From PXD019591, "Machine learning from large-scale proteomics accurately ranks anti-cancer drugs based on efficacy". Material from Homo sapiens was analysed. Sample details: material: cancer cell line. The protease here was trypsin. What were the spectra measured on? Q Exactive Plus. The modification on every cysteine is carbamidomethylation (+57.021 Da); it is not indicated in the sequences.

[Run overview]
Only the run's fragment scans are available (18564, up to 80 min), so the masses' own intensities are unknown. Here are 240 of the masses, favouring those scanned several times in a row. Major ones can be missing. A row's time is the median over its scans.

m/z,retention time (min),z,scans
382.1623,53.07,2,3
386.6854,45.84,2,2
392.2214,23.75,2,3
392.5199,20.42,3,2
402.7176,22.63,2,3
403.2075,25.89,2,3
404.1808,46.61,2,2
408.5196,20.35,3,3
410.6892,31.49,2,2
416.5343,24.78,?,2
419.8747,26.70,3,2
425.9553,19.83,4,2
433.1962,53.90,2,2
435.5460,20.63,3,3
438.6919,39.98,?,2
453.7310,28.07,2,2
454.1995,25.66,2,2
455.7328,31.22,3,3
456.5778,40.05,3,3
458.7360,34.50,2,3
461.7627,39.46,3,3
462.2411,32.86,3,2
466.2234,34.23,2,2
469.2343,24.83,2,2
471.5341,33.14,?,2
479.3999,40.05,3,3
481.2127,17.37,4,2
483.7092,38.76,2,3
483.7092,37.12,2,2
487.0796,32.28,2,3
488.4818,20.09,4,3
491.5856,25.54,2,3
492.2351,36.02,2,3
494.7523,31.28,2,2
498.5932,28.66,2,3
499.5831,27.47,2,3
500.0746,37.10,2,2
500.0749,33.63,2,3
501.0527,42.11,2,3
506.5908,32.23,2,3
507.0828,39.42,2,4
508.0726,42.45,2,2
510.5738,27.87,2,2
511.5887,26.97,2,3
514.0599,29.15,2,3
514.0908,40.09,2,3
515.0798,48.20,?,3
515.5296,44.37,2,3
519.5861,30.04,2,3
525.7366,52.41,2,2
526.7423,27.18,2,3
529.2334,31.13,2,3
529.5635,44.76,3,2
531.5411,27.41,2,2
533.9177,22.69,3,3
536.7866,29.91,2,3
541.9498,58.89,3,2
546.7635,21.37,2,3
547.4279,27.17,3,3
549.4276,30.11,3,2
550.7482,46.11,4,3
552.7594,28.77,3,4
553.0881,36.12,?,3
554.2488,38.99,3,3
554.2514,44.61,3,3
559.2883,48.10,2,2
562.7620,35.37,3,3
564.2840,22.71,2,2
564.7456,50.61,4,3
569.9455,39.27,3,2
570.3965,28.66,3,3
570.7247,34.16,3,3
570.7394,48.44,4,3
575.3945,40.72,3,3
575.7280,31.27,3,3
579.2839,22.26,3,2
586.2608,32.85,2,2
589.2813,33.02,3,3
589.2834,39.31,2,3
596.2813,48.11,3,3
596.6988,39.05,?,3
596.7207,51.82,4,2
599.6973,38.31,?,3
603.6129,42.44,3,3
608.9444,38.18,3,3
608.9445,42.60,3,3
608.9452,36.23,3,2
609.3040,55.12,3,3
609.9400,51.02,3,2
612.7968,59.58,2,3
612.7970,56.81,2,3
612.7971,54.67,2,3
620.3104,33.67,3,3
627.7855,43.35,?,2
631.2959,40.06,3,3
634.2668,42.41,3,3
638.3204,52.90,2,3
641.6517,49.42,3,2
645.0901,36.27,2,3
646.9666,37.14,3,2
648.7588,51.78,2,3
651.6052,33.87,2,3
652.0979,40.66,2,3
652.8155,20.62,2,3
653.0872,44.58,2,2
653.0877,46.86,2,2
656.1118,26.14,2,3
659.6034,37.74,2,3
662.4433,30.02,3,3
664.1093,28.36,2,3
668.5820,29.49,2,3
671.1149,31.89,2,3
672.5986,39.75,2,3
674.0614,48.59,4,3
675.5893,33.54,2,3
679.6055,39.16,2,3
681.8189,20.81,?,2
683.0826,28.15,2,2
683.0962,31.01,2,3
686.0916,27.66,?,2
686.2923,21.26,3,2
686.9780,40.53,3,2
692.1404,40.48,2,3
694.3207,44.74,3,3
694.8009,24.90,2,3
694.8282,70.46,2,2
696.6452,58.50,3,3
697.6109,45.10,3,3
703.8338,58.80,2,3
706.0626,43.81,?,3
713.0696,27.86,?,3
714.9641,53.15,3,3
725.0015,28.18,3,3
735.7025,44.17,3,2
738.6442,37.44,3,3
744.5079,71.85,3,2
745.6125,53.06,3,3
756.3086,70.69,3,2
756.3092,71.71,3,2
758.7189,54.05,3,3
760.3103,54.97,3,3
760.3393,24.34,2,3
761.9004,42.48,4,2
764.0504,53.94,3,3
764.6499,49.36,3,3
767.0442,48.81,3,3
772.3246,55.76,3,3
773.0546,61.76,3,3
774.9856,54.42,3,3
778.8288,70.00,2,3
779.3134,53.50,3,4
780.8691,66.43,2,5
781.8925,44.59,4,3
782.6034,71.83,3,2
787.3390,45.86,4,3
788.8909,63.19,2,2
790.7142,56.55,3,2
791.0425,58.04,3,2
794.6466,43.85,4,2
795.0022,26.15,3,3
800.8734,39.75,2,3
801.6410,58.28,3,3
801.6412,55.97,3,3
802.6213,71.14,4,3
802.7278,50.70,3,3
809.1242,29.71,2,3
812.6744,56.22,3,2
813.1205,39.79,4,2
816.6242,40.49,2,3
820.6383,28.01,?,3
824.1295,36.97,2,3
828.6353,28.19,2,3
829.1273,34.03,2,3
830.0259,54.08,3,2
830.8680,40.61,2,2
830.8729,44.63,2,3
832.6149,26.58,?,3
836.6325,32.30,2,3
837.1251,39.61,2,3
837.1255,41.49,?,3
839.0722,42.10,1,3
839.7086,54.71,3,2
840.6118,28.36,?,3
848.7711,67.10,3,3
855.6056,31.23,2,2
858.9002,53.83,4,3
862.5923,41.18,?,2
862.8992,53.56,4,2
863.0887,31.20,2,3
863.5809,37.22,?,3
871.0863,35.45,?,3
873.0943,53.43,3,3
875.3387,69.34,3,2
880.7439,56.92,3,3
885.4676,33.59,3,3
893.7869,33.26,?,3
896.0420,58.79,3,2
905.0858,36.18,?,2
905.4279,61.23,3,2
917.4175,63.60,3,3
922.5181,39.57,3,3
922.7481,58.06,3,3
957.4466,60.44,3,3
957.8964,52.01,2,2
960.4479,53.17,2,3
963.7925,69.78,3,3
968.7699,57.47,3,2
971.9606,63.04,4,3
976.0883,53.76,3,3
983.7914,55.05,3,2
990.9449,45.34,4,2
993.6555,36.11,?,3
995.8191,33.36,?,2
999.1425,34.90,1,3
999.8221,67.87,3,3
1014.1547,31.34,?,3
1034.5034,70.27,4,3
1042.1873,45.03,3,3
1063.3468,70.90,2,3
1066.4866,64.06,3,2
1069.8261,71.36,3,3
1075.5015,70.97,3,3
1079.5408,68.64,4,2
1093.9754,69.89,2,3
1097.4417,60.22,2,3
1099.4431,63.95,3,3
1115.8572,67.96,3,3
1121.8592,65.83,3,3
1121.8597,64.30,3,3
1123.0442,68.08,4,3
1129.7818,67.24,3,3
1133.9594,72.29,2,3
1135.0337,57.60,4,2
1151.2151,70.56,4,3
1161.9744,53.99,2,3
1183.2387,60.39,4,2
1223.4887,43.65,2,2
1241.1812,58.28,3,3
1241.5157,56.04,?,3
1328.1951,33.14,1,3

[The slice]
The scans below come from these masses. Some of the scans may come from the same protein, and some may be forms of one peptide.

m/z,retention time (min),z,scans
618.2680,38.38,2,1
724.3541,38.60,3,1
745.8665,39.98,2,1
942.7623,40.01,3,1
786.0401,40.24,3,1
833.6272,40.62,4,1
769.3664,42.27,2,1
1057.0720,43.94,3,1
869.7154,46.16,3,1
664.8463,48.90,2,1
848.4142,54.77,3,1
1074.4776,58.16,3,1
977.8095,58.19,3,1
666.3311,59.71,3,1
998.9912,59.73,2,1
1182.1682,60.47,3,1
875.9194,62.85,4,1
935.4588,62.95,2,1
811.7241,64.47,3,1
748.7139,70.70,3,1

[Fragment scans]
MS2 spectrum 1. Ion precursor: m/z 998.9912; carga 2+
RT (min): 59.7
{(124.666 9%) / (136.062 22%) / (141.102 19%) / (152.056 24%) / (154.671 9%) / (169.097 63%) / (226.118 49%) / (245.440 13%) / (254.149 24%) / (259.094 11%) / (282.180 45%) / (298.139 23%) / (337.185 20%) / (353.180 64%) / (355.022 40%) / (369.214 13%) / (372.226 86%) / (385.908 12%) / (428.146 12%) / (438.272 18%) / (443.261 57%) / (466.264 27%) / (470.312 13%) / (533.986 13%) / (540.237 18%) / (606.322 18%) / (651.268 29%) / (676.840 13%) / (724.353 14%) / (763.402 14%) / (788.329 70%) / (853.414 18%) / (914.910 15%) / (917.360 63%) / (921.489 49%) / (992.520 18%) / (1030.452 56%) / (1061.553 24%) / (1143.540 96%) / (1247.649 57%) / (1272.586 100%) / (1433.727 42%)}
Annotated peaks: y3 +PQK at 372.23 | y4 +A at 443.26 | y5 +Y at 606.32 | y8 +PAF at 921.49 | y9 +A at 992.52 | b4 at 353.18 | b5 +I at 466.26 | y10-H3PO4 at 1061.55 | y12-H3PO4 at 1247.65 | y14-H3PO4 at 1433.73 | a3 at 254.15 | a5 at 438.27 | int(PAI) at 282.18 | int(SPAI) at 369.21
Proposed sequence: PSPAISVSVS[+79.9663]APAFYAPQK
Conf.: 0.55
Other contenders: PSPAISVS[+79.9663]VSAPAFYAPQK (0.35)

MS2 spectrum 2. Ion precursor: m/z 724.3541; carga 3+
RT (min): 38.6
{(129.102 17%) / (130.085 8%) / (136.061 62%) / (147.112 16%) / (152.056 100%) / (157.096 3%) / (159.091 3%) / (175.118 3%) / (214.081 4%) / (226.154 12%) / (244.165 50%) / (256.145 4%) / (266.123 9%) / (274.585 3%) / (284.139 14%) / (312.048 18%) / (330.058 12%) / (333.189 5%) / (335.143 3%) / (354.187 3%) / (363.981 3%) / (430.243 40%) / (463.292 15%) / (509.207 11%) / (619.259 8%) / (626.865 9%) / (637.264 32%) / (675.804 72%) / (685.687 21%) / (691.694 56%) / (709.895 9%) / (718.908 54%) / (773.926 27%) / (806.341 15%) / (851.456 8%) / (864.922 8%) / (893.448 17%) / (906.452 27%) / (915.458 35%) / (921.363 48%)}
Annotated peaks: y1 +K at 147.11 | y2 +P at 244.17 | y8++ at 463.29 | y11++ +PTE at 626.87 | y13++ +PS at 718.91 | y15++ +HQ at 851.46 | y1-H2O at 129.10 | y1-NH3 at 130.09 | y2-H2O at 226.15 | y13-H2O++ at 709.90 | y14-H2O++ at 773.93 | b3-H3PO4 at 214.08 | b6-H3PO4 at 509.21 | b7-H3PO4 at 637.26 | b18-H3PO4++ at 915.46 | precursor-H3PO4+++ at 691.69
Proposed sequence: S[+79.9663]SGASHQPSPTELRPTLTPK
Conf.: 0.35
Other contenders: SS[+79.9663]GASHQPSPTELRPTLTPK (0.25); SSGAS[+79.9663]HQPSPTELRPTLTPK (0.25)

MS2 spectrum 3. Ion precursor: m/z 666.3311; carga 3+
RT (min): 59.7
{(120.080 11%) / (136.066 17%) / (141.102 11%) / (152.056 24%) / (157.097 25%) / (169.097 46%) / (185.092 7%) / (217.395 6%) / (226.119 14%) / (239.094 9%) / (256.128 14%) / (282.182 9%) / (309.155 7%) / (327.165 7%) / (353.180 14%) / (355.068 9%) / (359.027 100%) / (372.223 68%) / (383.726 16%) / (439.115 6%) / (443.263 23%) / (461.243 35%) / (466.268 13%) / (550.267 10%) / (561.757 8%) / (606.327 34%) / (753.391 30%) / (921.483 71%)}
Annotated peaks: y3 +PQK at 372.22 | y4 +A at 443.26 | y5 +Y at 606.33 | y6 +F at 753.39 | y8 +PA at 921.48 | y8++ at 461.24 | b2 +PS at 185.09 | b4 +PA at 353.18 | b5 +I at 466.27 | a2 at 157.10 | int(PA-CO) at 141.10 | int(PA) at 169.10 | int(PQ) at 226.12 | int(SPA) at 256.13 | int(PAI) at 282.18 | int(SAPA) at 327.17 | int(PAFYA) at 550.27 | imm F at 120.08
Proposed sequence: PSPAISVS[+79.9663]VSAPAFYAPQK
Conf.: 0.55
Other contenders: PSPAIS[+79.9663]VSVSAPAFYAPQK (0.20); PSPAISVSVS[+79.9663]APAFYAPQK (0.15)

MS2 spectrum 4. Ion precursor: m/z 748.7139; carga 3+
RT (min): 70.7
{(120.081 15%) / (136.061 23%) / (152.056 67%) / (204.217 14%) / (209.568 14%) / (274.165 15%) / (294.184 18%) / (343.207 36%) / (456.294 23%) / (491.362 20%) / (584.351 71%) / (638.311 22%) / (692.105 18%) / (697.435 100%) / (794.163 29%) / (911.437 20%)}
Annotated peaks: y3 +PAR at 343.21 | y4 +L at 456.29 | y5 +Q at 584.35 | y6 +L at 697.44 | b3-H3PO4 at 294.18 | b6-H3PO4 at 638.31
Proposed sequence: T[+79.9663]PLTQDPASITDNLLQLPAR
Conf.: 0.75
Other contenders: TPLTQDPASIT[+79.9663]DNLLQLPAR (0.05)

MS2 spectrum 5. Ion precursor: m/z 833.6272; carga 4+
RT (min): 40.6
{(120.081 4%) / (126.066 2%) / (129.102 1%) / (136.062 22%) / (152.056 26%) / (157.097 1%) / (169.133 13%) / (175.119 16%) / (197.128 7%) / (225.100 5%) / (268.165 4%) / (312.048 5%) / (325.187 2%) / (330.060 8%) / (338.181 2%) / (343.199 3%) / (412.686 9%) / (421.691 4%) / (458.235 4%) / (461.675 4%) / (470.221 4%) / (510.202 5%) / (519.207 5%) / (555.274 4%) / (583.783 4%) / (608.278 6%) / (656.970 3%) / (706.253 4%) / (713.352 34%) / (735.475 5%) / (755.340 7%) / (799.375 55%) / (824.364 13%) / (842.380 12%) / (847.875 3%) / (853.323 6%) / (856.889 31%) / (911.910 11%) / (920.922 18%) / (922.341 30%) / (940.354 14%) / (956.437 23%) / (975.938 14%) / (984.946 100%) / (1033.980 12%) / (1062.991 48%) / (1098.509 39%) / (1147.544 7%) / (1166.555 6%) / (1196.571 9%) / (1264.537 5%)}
Annotated peaks: y1 +R at 175.12 | y4 +PAD at 458.24 | y12++ at 713.35 | y14++ +GD at 799.38 | y15++ +D at 856.89 | y16++ +Q at 920.92 | y17++ +A at 956.44 | y18++ +G at 984.95 | y18+++ at 656.97 | y20++ +GV at 1062.99 | y21++ +A at 1098.51 | y23++ +PV at 1196.57 | b2 +HS at 225.10 | b3 +L at 338.18 | b7 at 706.25 | b8 +F at 853.32 | b9 +S at 940.35 | b10++ +P at 519.21 | b13 +VAG at 1264.54 | y16-H2O++ at 911.91 | y18-H2O++ at 975.94 | b7-H3PO4 at 608.28 | b8-H3PO4 at 755.34 | b9-H3PO4 at 842.38 | b9-H2O at 922.34 | b9-H3PO4++ at 421.69 | b9-H2O++ at 461.68 | b10-H3PO4++ at 470.22 | b10-H2O++ at 510.20 | b12-H3PO4++ at 555.27 | b13-H3PO4 at 1166.56 | b13-H3PO4++ at 583.78 | int(GV-CO) at 129.10 | int(GV) at 157.10 | int(PV-CO) at 169.13 | int(PV) at 197.13 | int(PVA) at 268.17 | int(PVAG) at 325.19 | imm F at 120.08
Proposed sequence: HSLS[+79.9663]SGGFSPVAGVGAQDGDYQRPHSAQPADR
Conf.: 0.60
Other contenders: HSLSS[+79.9663]GGFSPVAGVGAQDGDYQRPHSAQPADR (0.35)

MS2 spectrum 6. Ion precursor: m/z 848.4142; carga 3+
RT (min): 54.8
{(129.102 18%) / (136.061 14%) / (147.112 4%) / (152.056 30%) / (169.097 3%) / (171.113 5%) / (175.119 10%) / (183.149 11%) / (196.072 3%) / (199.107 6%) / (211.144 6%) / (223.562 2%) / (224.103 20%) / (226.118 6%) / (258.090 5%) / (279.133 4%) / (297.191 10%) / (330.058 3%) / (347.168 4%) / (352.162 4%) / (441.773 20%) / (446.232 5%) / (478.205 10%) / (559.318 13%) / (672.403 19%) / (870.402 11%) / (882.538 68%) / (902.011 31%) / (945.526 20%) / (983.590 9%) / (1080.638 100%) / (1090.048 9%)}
Annotated peaks: y1 +R at 175.12 | y3 +GD at 347.17 | y4 +V at 446.23 | y5 +L at 559.32 | y6 +L at 672.40 | y8 +PL at 882.54 | y8++ at 441.77 | y9 +T at 983.59 | y10 +P at 1080.64 | int(PA) at 169.10 | int(PT-CO) at 171.11 | int(PL-CO) at 183.15 | int(PT) at 199.11 | int(PL) at 211.14 | int(PQ) at 226.12 | int(PC) at 258.09 | int(PAK) at 297.19
Proposed sequence: GSSGPQPAKPCSGAT[+79.9663]PTPLLLVGDR
Conf.: 0.50
Other contenders: GSSGPQPAKPCS[+79.9663]GATPTPLLLVGDR (0.25); GSS[+79.9663]GPQPAKPCSGATPTPLLLVGDR (0.10); GS[+79.9663]SGPQPAKPCSGATPTPLLLVGDR (0.05)

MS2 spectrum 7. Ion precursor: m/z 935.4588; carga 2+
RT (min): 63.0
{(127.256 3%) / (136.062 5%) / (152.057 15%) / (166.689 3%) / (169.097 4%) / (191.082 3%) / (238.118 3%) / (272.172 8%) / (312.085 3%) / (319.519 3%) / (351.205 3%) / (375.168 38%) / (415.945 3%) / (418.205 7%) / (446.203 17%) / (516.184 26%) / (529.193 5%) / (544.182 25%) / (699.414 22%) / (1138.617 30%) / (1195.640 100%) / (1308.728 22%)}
Annotated peaks: y2 +PR at 272.17 | y7 at 699.41 | y11 at 1138.62 | y12 +G at 1195.64 | y13 +L at 1308.73 | b5-H2O at 544.18 | int(PA) at 169.10
Proposed sequence: EPS[+79.9663]PALGPNLDGSGLLPR
Conf.: 0.90

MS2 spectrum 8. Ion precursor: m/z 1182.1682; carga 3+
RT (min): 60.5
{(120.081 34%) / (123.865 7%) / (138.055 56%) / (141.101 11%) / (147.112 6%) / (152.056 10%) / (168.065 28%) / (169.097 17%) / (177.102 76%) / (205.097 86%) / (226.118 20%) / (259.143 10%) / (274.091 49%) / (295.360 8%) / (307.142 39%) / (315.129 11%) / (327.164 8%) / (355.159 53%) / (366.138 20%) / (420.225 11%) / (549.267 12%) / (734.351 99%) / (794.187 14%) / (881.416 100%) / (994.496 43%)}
Annotated peaks: y1 +K at 147.11 | y2 +C at 307.14 | y3 +I at 420.23 | y4 +E at 549.27 | y6 +GQ at 734.35 | y7 +F at 881.42 | y8 +L at 994.50 | b2 +GF at 205.10 | a2 at 177.10 | int(PA-CO) at 141.10 | int(PA) at 169.10 | int(PAG) at 226.12 | int(GQE) at 315.13 | int(PAGE) at 355.16 | imm F at 120.08
Proposed sequence: GFVPAGESSS[+79.9663]EAGGENYKDADECLLFGQEICK
Conf.: 0.30
Other contenders: GFVPAGES[+79.9663]SSEAGGENYKDADECLLFGQEICK (0.25); GFVPAGESS[+79.9663]SEAGGENYKDADECLLFGQEICK (0.25); GFVPAGESSSEAGGENY[+79.9663]KDADECLLFGQEICK (0.10)

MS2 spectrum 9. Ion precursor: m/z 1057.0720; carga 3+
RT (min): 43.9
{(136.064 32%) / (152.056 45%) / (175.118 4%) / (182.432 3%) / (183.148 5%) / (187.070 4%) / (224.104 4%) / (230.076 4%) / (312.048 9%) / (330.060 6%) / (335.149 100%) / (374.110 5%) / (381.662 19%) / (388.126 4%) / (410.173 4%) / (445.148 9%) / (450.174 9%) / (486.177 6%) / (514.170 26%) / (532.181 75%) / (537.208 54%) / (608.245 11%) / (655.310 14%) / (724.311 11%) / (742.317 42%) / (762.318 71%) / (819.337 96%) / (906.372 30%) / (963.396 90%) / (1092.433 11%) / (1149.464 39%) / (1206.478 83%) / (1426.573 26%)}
Annotated peaks: y1 +R at 175.12 | y2 +C at 335.15 | y3 +D at 450.17 | y4 +S at 537.21 | y5 +A at 608.25 | y7 +PG at 762.32 | y7++ at 381.66 | y8 +G at 819.34 | y8++ at 410.17 | y9 +S at 906.37 | y10 +G at 963.40 | y11 +E at 1092.43 | y12 +G at 1149.46 | y13 +G at 1206.48 | y15 +GY at 1426.57 | b4-H2O at 388.13 | b5-H2O at 445.15 | b6-H3PO4 at 532.18 | b8-H3PO4 at 742.32 | int(GE) at 187.07
Proposed sequence: SASCGS[+79.9663]PLSGGAEEASGGTGYGGEGSGPGASDCR
Conf.: 0.50
Other contenders: SAS[+79.9663]CGSPLSGGAEEASGGTGYGGEGSGPGASDCR (0.15); S[+79.9663]ASCGSPLSGGAEEASGGTGYGGEGSGPGASDCR (0.10); SASCGSPLSGGAEEAS[+79.9663]GGTGYGGEGSGPGASDCR (0.05)

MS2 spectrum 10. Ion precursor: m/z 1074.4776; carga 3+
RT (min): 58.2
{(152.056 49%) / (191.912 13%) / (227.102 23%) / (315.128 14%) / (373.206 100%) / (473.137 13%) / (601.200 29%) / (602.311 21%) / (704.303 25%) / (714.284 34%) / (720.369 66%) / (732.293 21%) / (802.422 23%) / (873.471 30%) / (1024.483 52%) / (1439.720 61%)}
Annotated peaks: y3 +PEK at 373.21 | y5 +TQ at 602.31 | y7 +SL at 802.42 | y8 +A at 873.47 | y14 at 1439.72 | y14++ at 720.37 | b5-H3PO4 at 473.14 | b7-H3PO4 at 601.20 | b8-H3PO4 at 714.28 | int(PE) at 227.10 | int(DGAA) at 315.13
Proposed sequence: S[+79.9663]CDGAAGLPEVPAESSSSPPGSEVASLTQPEK
Conf.: 0.25
Other contenders: SCDGAAGLPEVPAESSSS[+79.9663]PPGSEVASLTQPEK (0.20); SCDGAAGLPEVPAESS[+79.9663]SSPPGSEVASLTQPEK (0.20); SCDGAAGLPEVPAES[+79.9663]SSSPPGSEVASLTQPEK (0.20)

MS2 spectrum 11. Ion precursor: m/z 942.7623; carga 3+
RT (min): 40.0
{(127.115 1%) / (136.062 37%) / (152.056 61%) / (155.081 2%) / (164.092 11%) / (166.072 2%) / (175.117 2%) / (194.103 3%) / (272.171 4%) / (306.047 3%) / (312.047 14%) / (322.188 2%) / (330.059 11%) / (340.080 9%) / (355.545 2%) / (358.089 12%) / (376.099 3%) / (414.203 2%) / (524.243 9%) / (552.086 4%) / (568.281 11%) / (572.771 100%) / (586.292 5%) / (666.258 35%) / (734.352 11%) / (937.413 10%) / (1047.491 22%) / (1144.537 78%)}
Annotated peaks: y1 +R at 175.12 | y2 +P at 272.17 | y8 at 734.35 | y11 +PSE at 1047.49 | y11++ at 524.24 | y12 +P at 1144.54 | y12++ at 572.77 | b9 at 937.41 | b4-H3PO4 at 414.20 | b6-H3PO4 at 586.29 | b6-H2O at 666.26 | int(PG) at 155.08
Proposed sequence: RS[+79.9663]STATPGVTSGPSASGTPPSEGGGGSFPR
Conf.: 0.25
Other contenders: RSS[+79.9663]TATPGVTSGPSASGTPPSEGGGGSFPR (0.25); RSSTAT[+79.9663]PGVTSGPSASGTPPSEGGGGSFPR (0.15); RSST[+79.9663]ATPGVTSGPSASGTPPSEGGGGSFPR (0.15)

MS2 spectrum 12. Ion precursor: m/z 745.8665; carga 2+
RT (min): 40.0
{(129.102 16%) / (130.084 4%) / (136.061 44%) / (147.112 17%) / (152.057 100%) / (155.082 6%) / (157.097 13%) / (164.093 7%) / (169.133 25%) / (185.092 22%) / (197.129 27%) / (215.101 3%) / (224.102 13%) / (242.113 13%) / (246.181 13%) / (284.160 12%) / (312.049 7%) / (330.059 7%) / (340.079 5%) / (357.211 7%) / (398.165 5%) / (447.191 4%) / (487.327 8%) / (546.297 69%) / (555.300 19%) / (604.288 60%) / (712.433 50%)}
Annotated peaks: y1 +K at 147.11 | y2 +V at 246.18 | y4 +LQ at 487.33 | y6 +PQ at 712.43 | y11++ at 604.29 | b2 +VP at 197.13 | b3 +S at 284.16 | y1-H2O at 129.10 | y1-NH3 at 130.08 | y3-NH3 at 357.21 | y11-H3PO4++ at 555.30 | a2 at 169.13 | int(PG) at 155.08 | int(PS-CO) at 157.10 | int(PS) at 185.09 | int(SPG-H2O) at 224.10 | int(SPG) at 242.11
Proposed sequence: VPSPGSSS[+79.9663]PQLQVK
Conf.: 0.50
Other contenders: VPSPGS[+79.9663]SSPQLQVK (0.20); VPSPGSS[+79.9663]SPQLQVK (0.15)

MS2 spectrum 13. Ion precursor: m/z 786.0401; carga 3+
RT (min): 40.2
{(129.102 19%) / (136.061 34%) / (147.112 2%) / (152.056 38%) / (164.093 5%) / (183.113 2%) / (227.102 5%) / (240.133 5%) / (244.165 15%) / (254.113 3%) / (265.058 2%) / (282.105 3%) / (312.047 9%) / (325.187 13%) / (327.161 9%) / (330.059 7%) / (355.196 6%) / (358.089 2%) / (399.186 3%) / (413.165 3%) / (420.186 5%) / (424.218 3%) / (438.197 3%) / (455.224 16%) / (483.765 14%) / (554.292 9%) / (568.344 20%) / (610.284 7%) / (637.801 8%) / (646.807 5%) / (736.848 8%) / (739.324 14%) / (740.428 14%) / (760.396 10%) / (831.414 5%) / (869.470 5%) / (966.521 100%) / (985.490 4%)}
Annotated peaks: y1 +K at 147.11 | y2 +P at 244.17 | y5 +PVQ at 568.34 | y7 +TA at 740.43 | y8 +E at 869.47 | y9 +P at 966.52 | y9++ at 483.77 | y1-H2O at 129.10 | y3-NH3 at 355.20 | b3-H2O at 240.13 | b5-H3PO4 at 424.22 | b7-H3PO4 at 610.28 | b8-H3PO4 at 739.32 | b13-H3PO4++ at 646.81 | int(EP) at 227.10 | int(S[+79.9663]P) at 265.06 | int(PVQ) at 325.19 | int(PETA) at 399.19 | int(PDAE) at 413.17 | int(PNDK) at 455.22 | int(PNDKV) at 554.29
Proposed sequence: GSIS[+79.9663]PDAEPNDKVPETAPVQPK
Conf.: 0.75
Other contenders: GS[+79.9663]ISPDAEPNDKVPETAPVQPK (0.15)

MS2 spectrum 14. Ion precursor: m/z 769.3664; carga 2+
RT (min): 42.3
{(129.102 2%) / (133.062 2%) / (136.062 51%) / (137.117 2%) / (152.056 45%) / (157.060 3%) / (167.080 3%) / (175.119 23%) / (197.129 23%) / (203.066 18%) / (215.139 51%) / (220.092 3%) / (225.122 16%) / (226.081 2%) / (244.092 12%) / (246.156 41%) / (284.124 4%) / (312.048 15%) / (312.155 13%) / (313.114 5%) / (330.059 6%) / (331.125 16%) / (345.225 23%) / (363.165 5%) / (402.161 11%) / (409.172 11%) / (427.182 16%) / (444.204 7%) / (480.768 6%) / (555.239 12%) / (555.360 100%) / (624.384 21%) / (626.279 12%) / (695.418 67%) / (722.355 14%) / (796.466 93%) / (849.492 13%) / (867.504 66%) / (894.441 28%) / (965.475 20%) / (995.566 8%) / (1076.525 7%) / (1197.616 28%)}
Annotated peaks: y1 +R at 175.12 | y2 +A at 246.16 | y3 +V at 345.23 | y5 +PI at 555.36 | y6 +S[+79.9663] at 722.36 | y8 +TA at 894.44 | y9 +A at 965.48 | y6-H3PO4 at 624.38 | y7-H3PO4 at 695.42 | y8-H3PO4 at 796.47 | y9-H3PO4 at 867.50 | y10-H3PO4 at 995.57 | y12-H3PO4 at 1197.62 | b2-H2O at 225.12 | b3-H2O at 312.16 | b4-H2O at 427.18 | b5-H2O at 555.24 | b6-H2O at 626.28 | a2 at 215.14 | int(SD) at 203.07 | int(DQ) at 244.09 | int(SDQ-H2O) at 313.11 | int(SDQ) at 331.13 | int(SDQA) at 402.16 | int(LSDQ) at 444.20
Proposed sequence: ELSDQATAS[+79.9663]PIVAR
Conf.: 0.99

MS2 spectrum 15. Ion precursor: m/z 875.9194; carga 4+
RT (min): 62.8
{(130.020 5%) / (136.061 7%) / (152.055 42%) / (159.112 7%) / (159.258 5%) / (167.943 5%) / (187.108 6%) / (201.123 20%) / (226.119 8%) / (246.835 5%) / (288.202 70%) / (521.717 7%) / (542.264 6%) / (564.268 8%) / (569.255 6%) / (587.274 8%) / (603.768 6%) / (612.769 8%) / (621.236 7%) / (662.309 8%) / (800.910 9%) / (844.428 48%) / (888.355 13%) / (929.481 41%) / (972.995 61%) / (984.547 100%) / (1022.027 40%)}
Annotated peaks: y2 +LR at 288.20 | y8 at 984.55 | y14++ at 800.91 | y15++ +S at 844.43 | y17++ +GI at 929.48 | y18++ +S at 973.00 | b5-H2O at 621.24 | a2 at 201.12 | int(SV-CO) at 159.11 | int(SV) at 187.11
Proposed sequence: EVS[+79.9663]SRPST[+79.9663]PGLSVVSGISATSEDIPNKIEDLR
Conf.: 0.10
Other contenders: EVSS[+79.9663]RPST[+79.9663]PGLSVVSGISATSEDIPNKIEDLR (0.10); EVSSRPS[+79.9663]T[+79.9663]PGLSVVSGISATSEDIPNKIEDLR (0.10); EVS[+79.9663]S[+79.9663]RPSTPGLSVVSGISATSEDIPNKIEDLR (0.05)

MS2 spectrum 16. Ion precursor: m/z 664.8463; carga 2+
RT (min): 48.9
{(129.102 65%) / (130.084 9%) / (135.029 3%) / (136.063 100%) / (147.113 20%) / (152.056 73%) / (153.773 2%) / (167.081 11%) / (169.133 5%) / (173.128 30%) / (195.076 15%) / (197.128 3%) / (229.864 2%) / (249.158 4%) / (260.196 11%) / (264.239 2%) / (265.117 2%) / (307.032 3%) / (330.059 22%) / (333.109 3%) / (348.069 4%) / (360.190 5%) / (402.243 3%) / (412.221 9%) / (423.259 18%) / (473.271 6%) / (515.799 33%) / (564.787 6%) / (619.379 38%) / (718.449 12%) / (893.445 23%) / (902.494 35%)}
Annotated peaks: y1 +K at 147.11 | y2 +L at 260.20 | y3 +Y at 423.26 | y5 +PV at 619.38 | y6 +V at 718.45 | y9++ +KS[+79.9663]D at 564.79 | y1-H2O at 129.10 | y8-H3PO4 at 902.49 | y9-H3PO4++ at 515.80 | a2 at 173.13 | int(PVY) at 360.19 | int(PVYL) at 473.27
Proposed sequence: SIKS[+79.9663]DVPVYLK
Conf.: 0.99

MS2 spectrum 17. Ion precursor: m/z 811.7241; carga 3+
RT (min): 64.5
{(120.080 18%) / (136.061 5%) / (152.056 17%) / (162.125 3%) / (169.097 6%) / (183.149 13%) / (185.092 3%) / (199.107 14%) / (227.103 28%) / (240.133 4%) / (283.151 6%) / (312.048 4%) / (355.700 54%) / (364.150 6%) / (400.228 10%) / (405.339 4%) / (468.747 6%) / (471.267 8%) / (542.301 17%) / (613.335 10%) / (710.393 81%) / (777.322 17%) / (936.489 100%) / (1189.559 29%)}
Annotated peaks: y4 at 400.23 | y5 +A at 471.27 | y6 +A at 542.30 | y7 +A at 613.34 | y8 +P at 710.39 | y8++ at 355.70 | y10 +PE at 936.49 | y10++ at 468.75 | b7 at 777.32 | b3-H3PO4 at 283.15 | b11-H3PO4 at 1189.56 | int(PA) at 169.10 | int(PE-CO) at 199.11 | int(PE) at 227.10 | int(PAA) at 240.13 | int(TFD) at 364.15 | imm F at 120.08
Proposed sequence: RGS[+79.9663]GPEIFTFDPLPEPAAAPAGR
Conf.: 0.90

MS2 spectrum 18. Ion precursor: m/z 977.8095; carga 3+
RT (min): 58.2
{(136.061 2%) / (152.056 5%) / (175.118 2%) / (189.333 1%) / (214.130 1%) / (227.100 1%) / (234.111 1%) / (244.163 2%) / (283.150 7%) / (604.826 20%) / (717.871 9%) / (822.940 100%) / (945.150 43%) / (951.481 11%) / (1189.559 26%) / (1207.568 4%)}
Annotated peaks: y1 +R at 175.12 | y13++ at 604.83 | y15++ +PE at 717.87 | y17++ +PL at 822.94 | b2 +RG at 214.13 | b3-H3PO4 at 283.15 | b11-H3PO4 at 1189.56 | precursor-H3PO4+++ at 945.15 | int(PE) at 227.10
Proposed sequence: RGS[+79.9663]GPEIFTFDPLPEPAAAPAGRPSASR
Conf.: 0.55

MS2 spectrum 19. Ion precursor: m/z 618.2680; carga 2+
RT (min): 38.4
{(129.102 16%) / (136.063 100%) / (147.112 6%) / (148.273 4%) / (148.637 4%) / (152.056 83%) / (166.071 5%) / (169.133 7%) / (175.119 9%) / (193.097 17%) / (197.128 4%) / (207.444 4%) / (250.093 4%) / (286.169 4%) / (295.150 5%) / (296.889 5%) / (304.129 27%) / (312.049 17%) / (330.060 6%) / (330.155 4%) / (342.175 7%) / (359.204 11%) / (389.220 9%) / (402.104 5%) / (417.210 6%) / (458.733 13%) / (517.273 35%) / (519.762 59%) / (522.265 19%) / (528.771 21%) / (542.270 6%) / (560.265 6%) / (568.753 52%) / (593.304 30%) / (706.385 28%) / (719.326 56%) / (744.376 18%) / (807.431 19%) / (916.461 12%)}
Annotated peaks: y1 +R at 175.12 | y3 +SP at 359.20 | y4 +Y at 522.27 | y5 +A at 593.30 | y6 +L at 706.39 | y7 +T at 807.43 | y3-NH3 at 342.18
Proposed sequence: SS[+79.9663]SSTLAYSPR
Conf.: 0.30
Other contenders: SSSS[+79.9663]TLAYSPR (0.25); S[+79.9663]SSSTLAYSPR (0.25); SSS[+79.9663]STLAYSPR (0.20)

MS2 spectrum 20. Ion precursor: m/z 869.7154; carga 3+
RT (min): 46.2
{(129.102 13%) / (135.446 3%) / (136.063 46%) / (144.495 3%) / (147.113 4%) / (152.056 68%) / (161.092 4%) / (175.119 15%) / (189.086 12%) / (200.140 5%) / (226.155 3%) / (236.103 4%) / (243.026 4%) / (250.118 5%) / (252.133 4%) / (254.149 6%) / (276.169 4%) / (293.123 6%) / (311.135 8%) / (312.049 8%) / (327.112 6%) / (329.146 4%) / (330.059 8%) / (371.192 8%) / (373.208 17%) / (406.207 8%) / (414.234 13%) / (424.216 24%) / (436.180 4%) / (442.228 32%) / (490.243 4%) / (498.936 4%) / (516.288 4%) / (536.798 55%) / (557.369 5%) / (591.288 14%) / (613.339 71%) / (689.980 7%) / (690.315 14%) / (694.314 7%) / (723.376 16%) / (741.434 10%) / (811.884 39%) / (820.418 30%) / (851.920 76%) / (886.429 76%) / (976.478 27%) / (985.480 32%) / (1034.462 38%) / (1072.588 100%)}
Annotated peaks: y1 +R at 175.12 | y4 +NQV at 516.29 | y5 +P at 613.34 | y6 +K at 741.43 | y9 +PSF at 1072.59 | y9++ at 536.80 | y13++ at 723.38 | y15++ +PC at 851.92 | y18++ +PTS[+79.9663] at 1034.46 | b2 +ST at 189.09 | y16-H3PO4++ at 886.43 | y18-H3PO4++ at 985.48 | b4-H3PO4 at 371.19 | b5-H3PO4 at 442.23 | a2 at 161.09 | int(KP) at 226.16 | int(FK) at 276.17
Proposed sequence: STLS[+79.9663]APTS[+79.9663]PCSQSAPSFKPNQVR
Conf.: 0.85
Other contenders: S[+79.9663]TLSAPTS[+79.9663]PCSQSAPSFKPNQVR (0.10)

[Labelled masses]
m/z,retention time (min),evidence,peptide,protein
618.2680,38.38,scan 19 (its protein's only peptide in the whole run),SS[+79.9663]SSTLAYSPR (site uncertain),TRAF7 (rests on one peptide)
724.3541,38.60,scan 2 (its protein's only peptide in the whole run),S[+79.9663]SGASHQPSPTELRPTLTPK (site uncertain),TBC1D16 (rests on one peptide)
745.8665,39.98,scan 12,VPSPGSSS[+79.9663]PQLQVK (site uncertain),MICALL1
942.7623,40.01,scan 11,RS[+79.9663]STATPGVTSGPSASGTPPSEGGGGSFPR (site uncertain),RGL2
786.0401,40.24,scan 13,GSIS[+79.9663]PDAEPNDKVPETAPVQPK (site uncertain),FHOD3
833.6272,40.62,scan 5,HSLS[+79.9663]SGGFSPVAGVGAQDGDYQRPHSAQPADR (site uncertain),DCBLD1
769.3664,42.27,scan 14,ELSDQATAS[+79.9663]PIVAR,WDR44
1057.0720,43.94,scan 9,SASCGS[+79.9663]PLSGGAEEASGGTGYGGEGSGPGASDCR (site uncertain),RGL2
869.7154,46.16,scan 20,STLS[+79.9663]APTS[+79.9663]PCSQSAPSFKPNQVR (site uncertain),FHOD3
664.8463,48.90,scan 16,SIKS[+79.9663]DVPVYLK,CEP170
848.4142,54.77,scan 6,GSSGPQPAKPCSGAT[+79.9663]PTPLLLVGDR (site uncertain),MICALL1
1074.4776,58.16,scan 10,S[+79.9663]CDGAAGLPEVPAESSSSPPGSEVASLTQPEK (site uncertain),KANK2
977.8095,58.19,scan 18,RGS[+79.9663]GPEIFTFDPLPEPAAAPAGRPSASR (uncertain),"IER3, if the peptide is right"
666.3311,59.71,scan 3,PSPAISVS[+79.9663]VSAPAFYAPQK (site uncertain),ZYX
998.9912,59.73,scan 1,PSPAISVSVS[+79.9663]APAFYAPQK (site uncertain),ZYX
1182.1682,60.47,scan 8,GFVPAGESSS[+79.9663]EAGGENYKDADECLLFGQEICK (site uncertain),LTBP1
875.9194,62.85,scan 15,EVS[+79.9663]SRPST[+79.9663]PGLSVVSGISATSEDIPNKIEDLR (only a guess),"GAPVD1, if the peptide is right"
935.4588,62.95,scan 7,EPS[+79.9663]PALGPNLDGSGLLPR,TRIM56
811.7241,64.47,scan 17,RGS[+79.9663]GPEIFTFDPLPEPAAAPAGR,IER3
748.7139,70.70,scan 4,T[+79.9663]PLTQDPASITDNLLQLPAR (site uncertain),ESS2

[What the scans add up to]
- Scans 6 and 12: 2 peptides of MICAL-like protein 1 (MICALL1, Q8N3F8). These scans cover residues 587-611 and 614-627 of its 863 residues.
- Scans 9 and 11: 2 peptides of Ral guanine nucleotide dissociation stimulator-like 2 (RGL2, O15211). These scans cover residues 617-650 and 735-764 of its 777 residues.
- Scans 13 and 20: 2 peptides of FH1/FH2 domain-containing protein 3 (FHOD3, Q2V2M9). These scans cover residues 372-394 and 760-781 of its 1422 residues.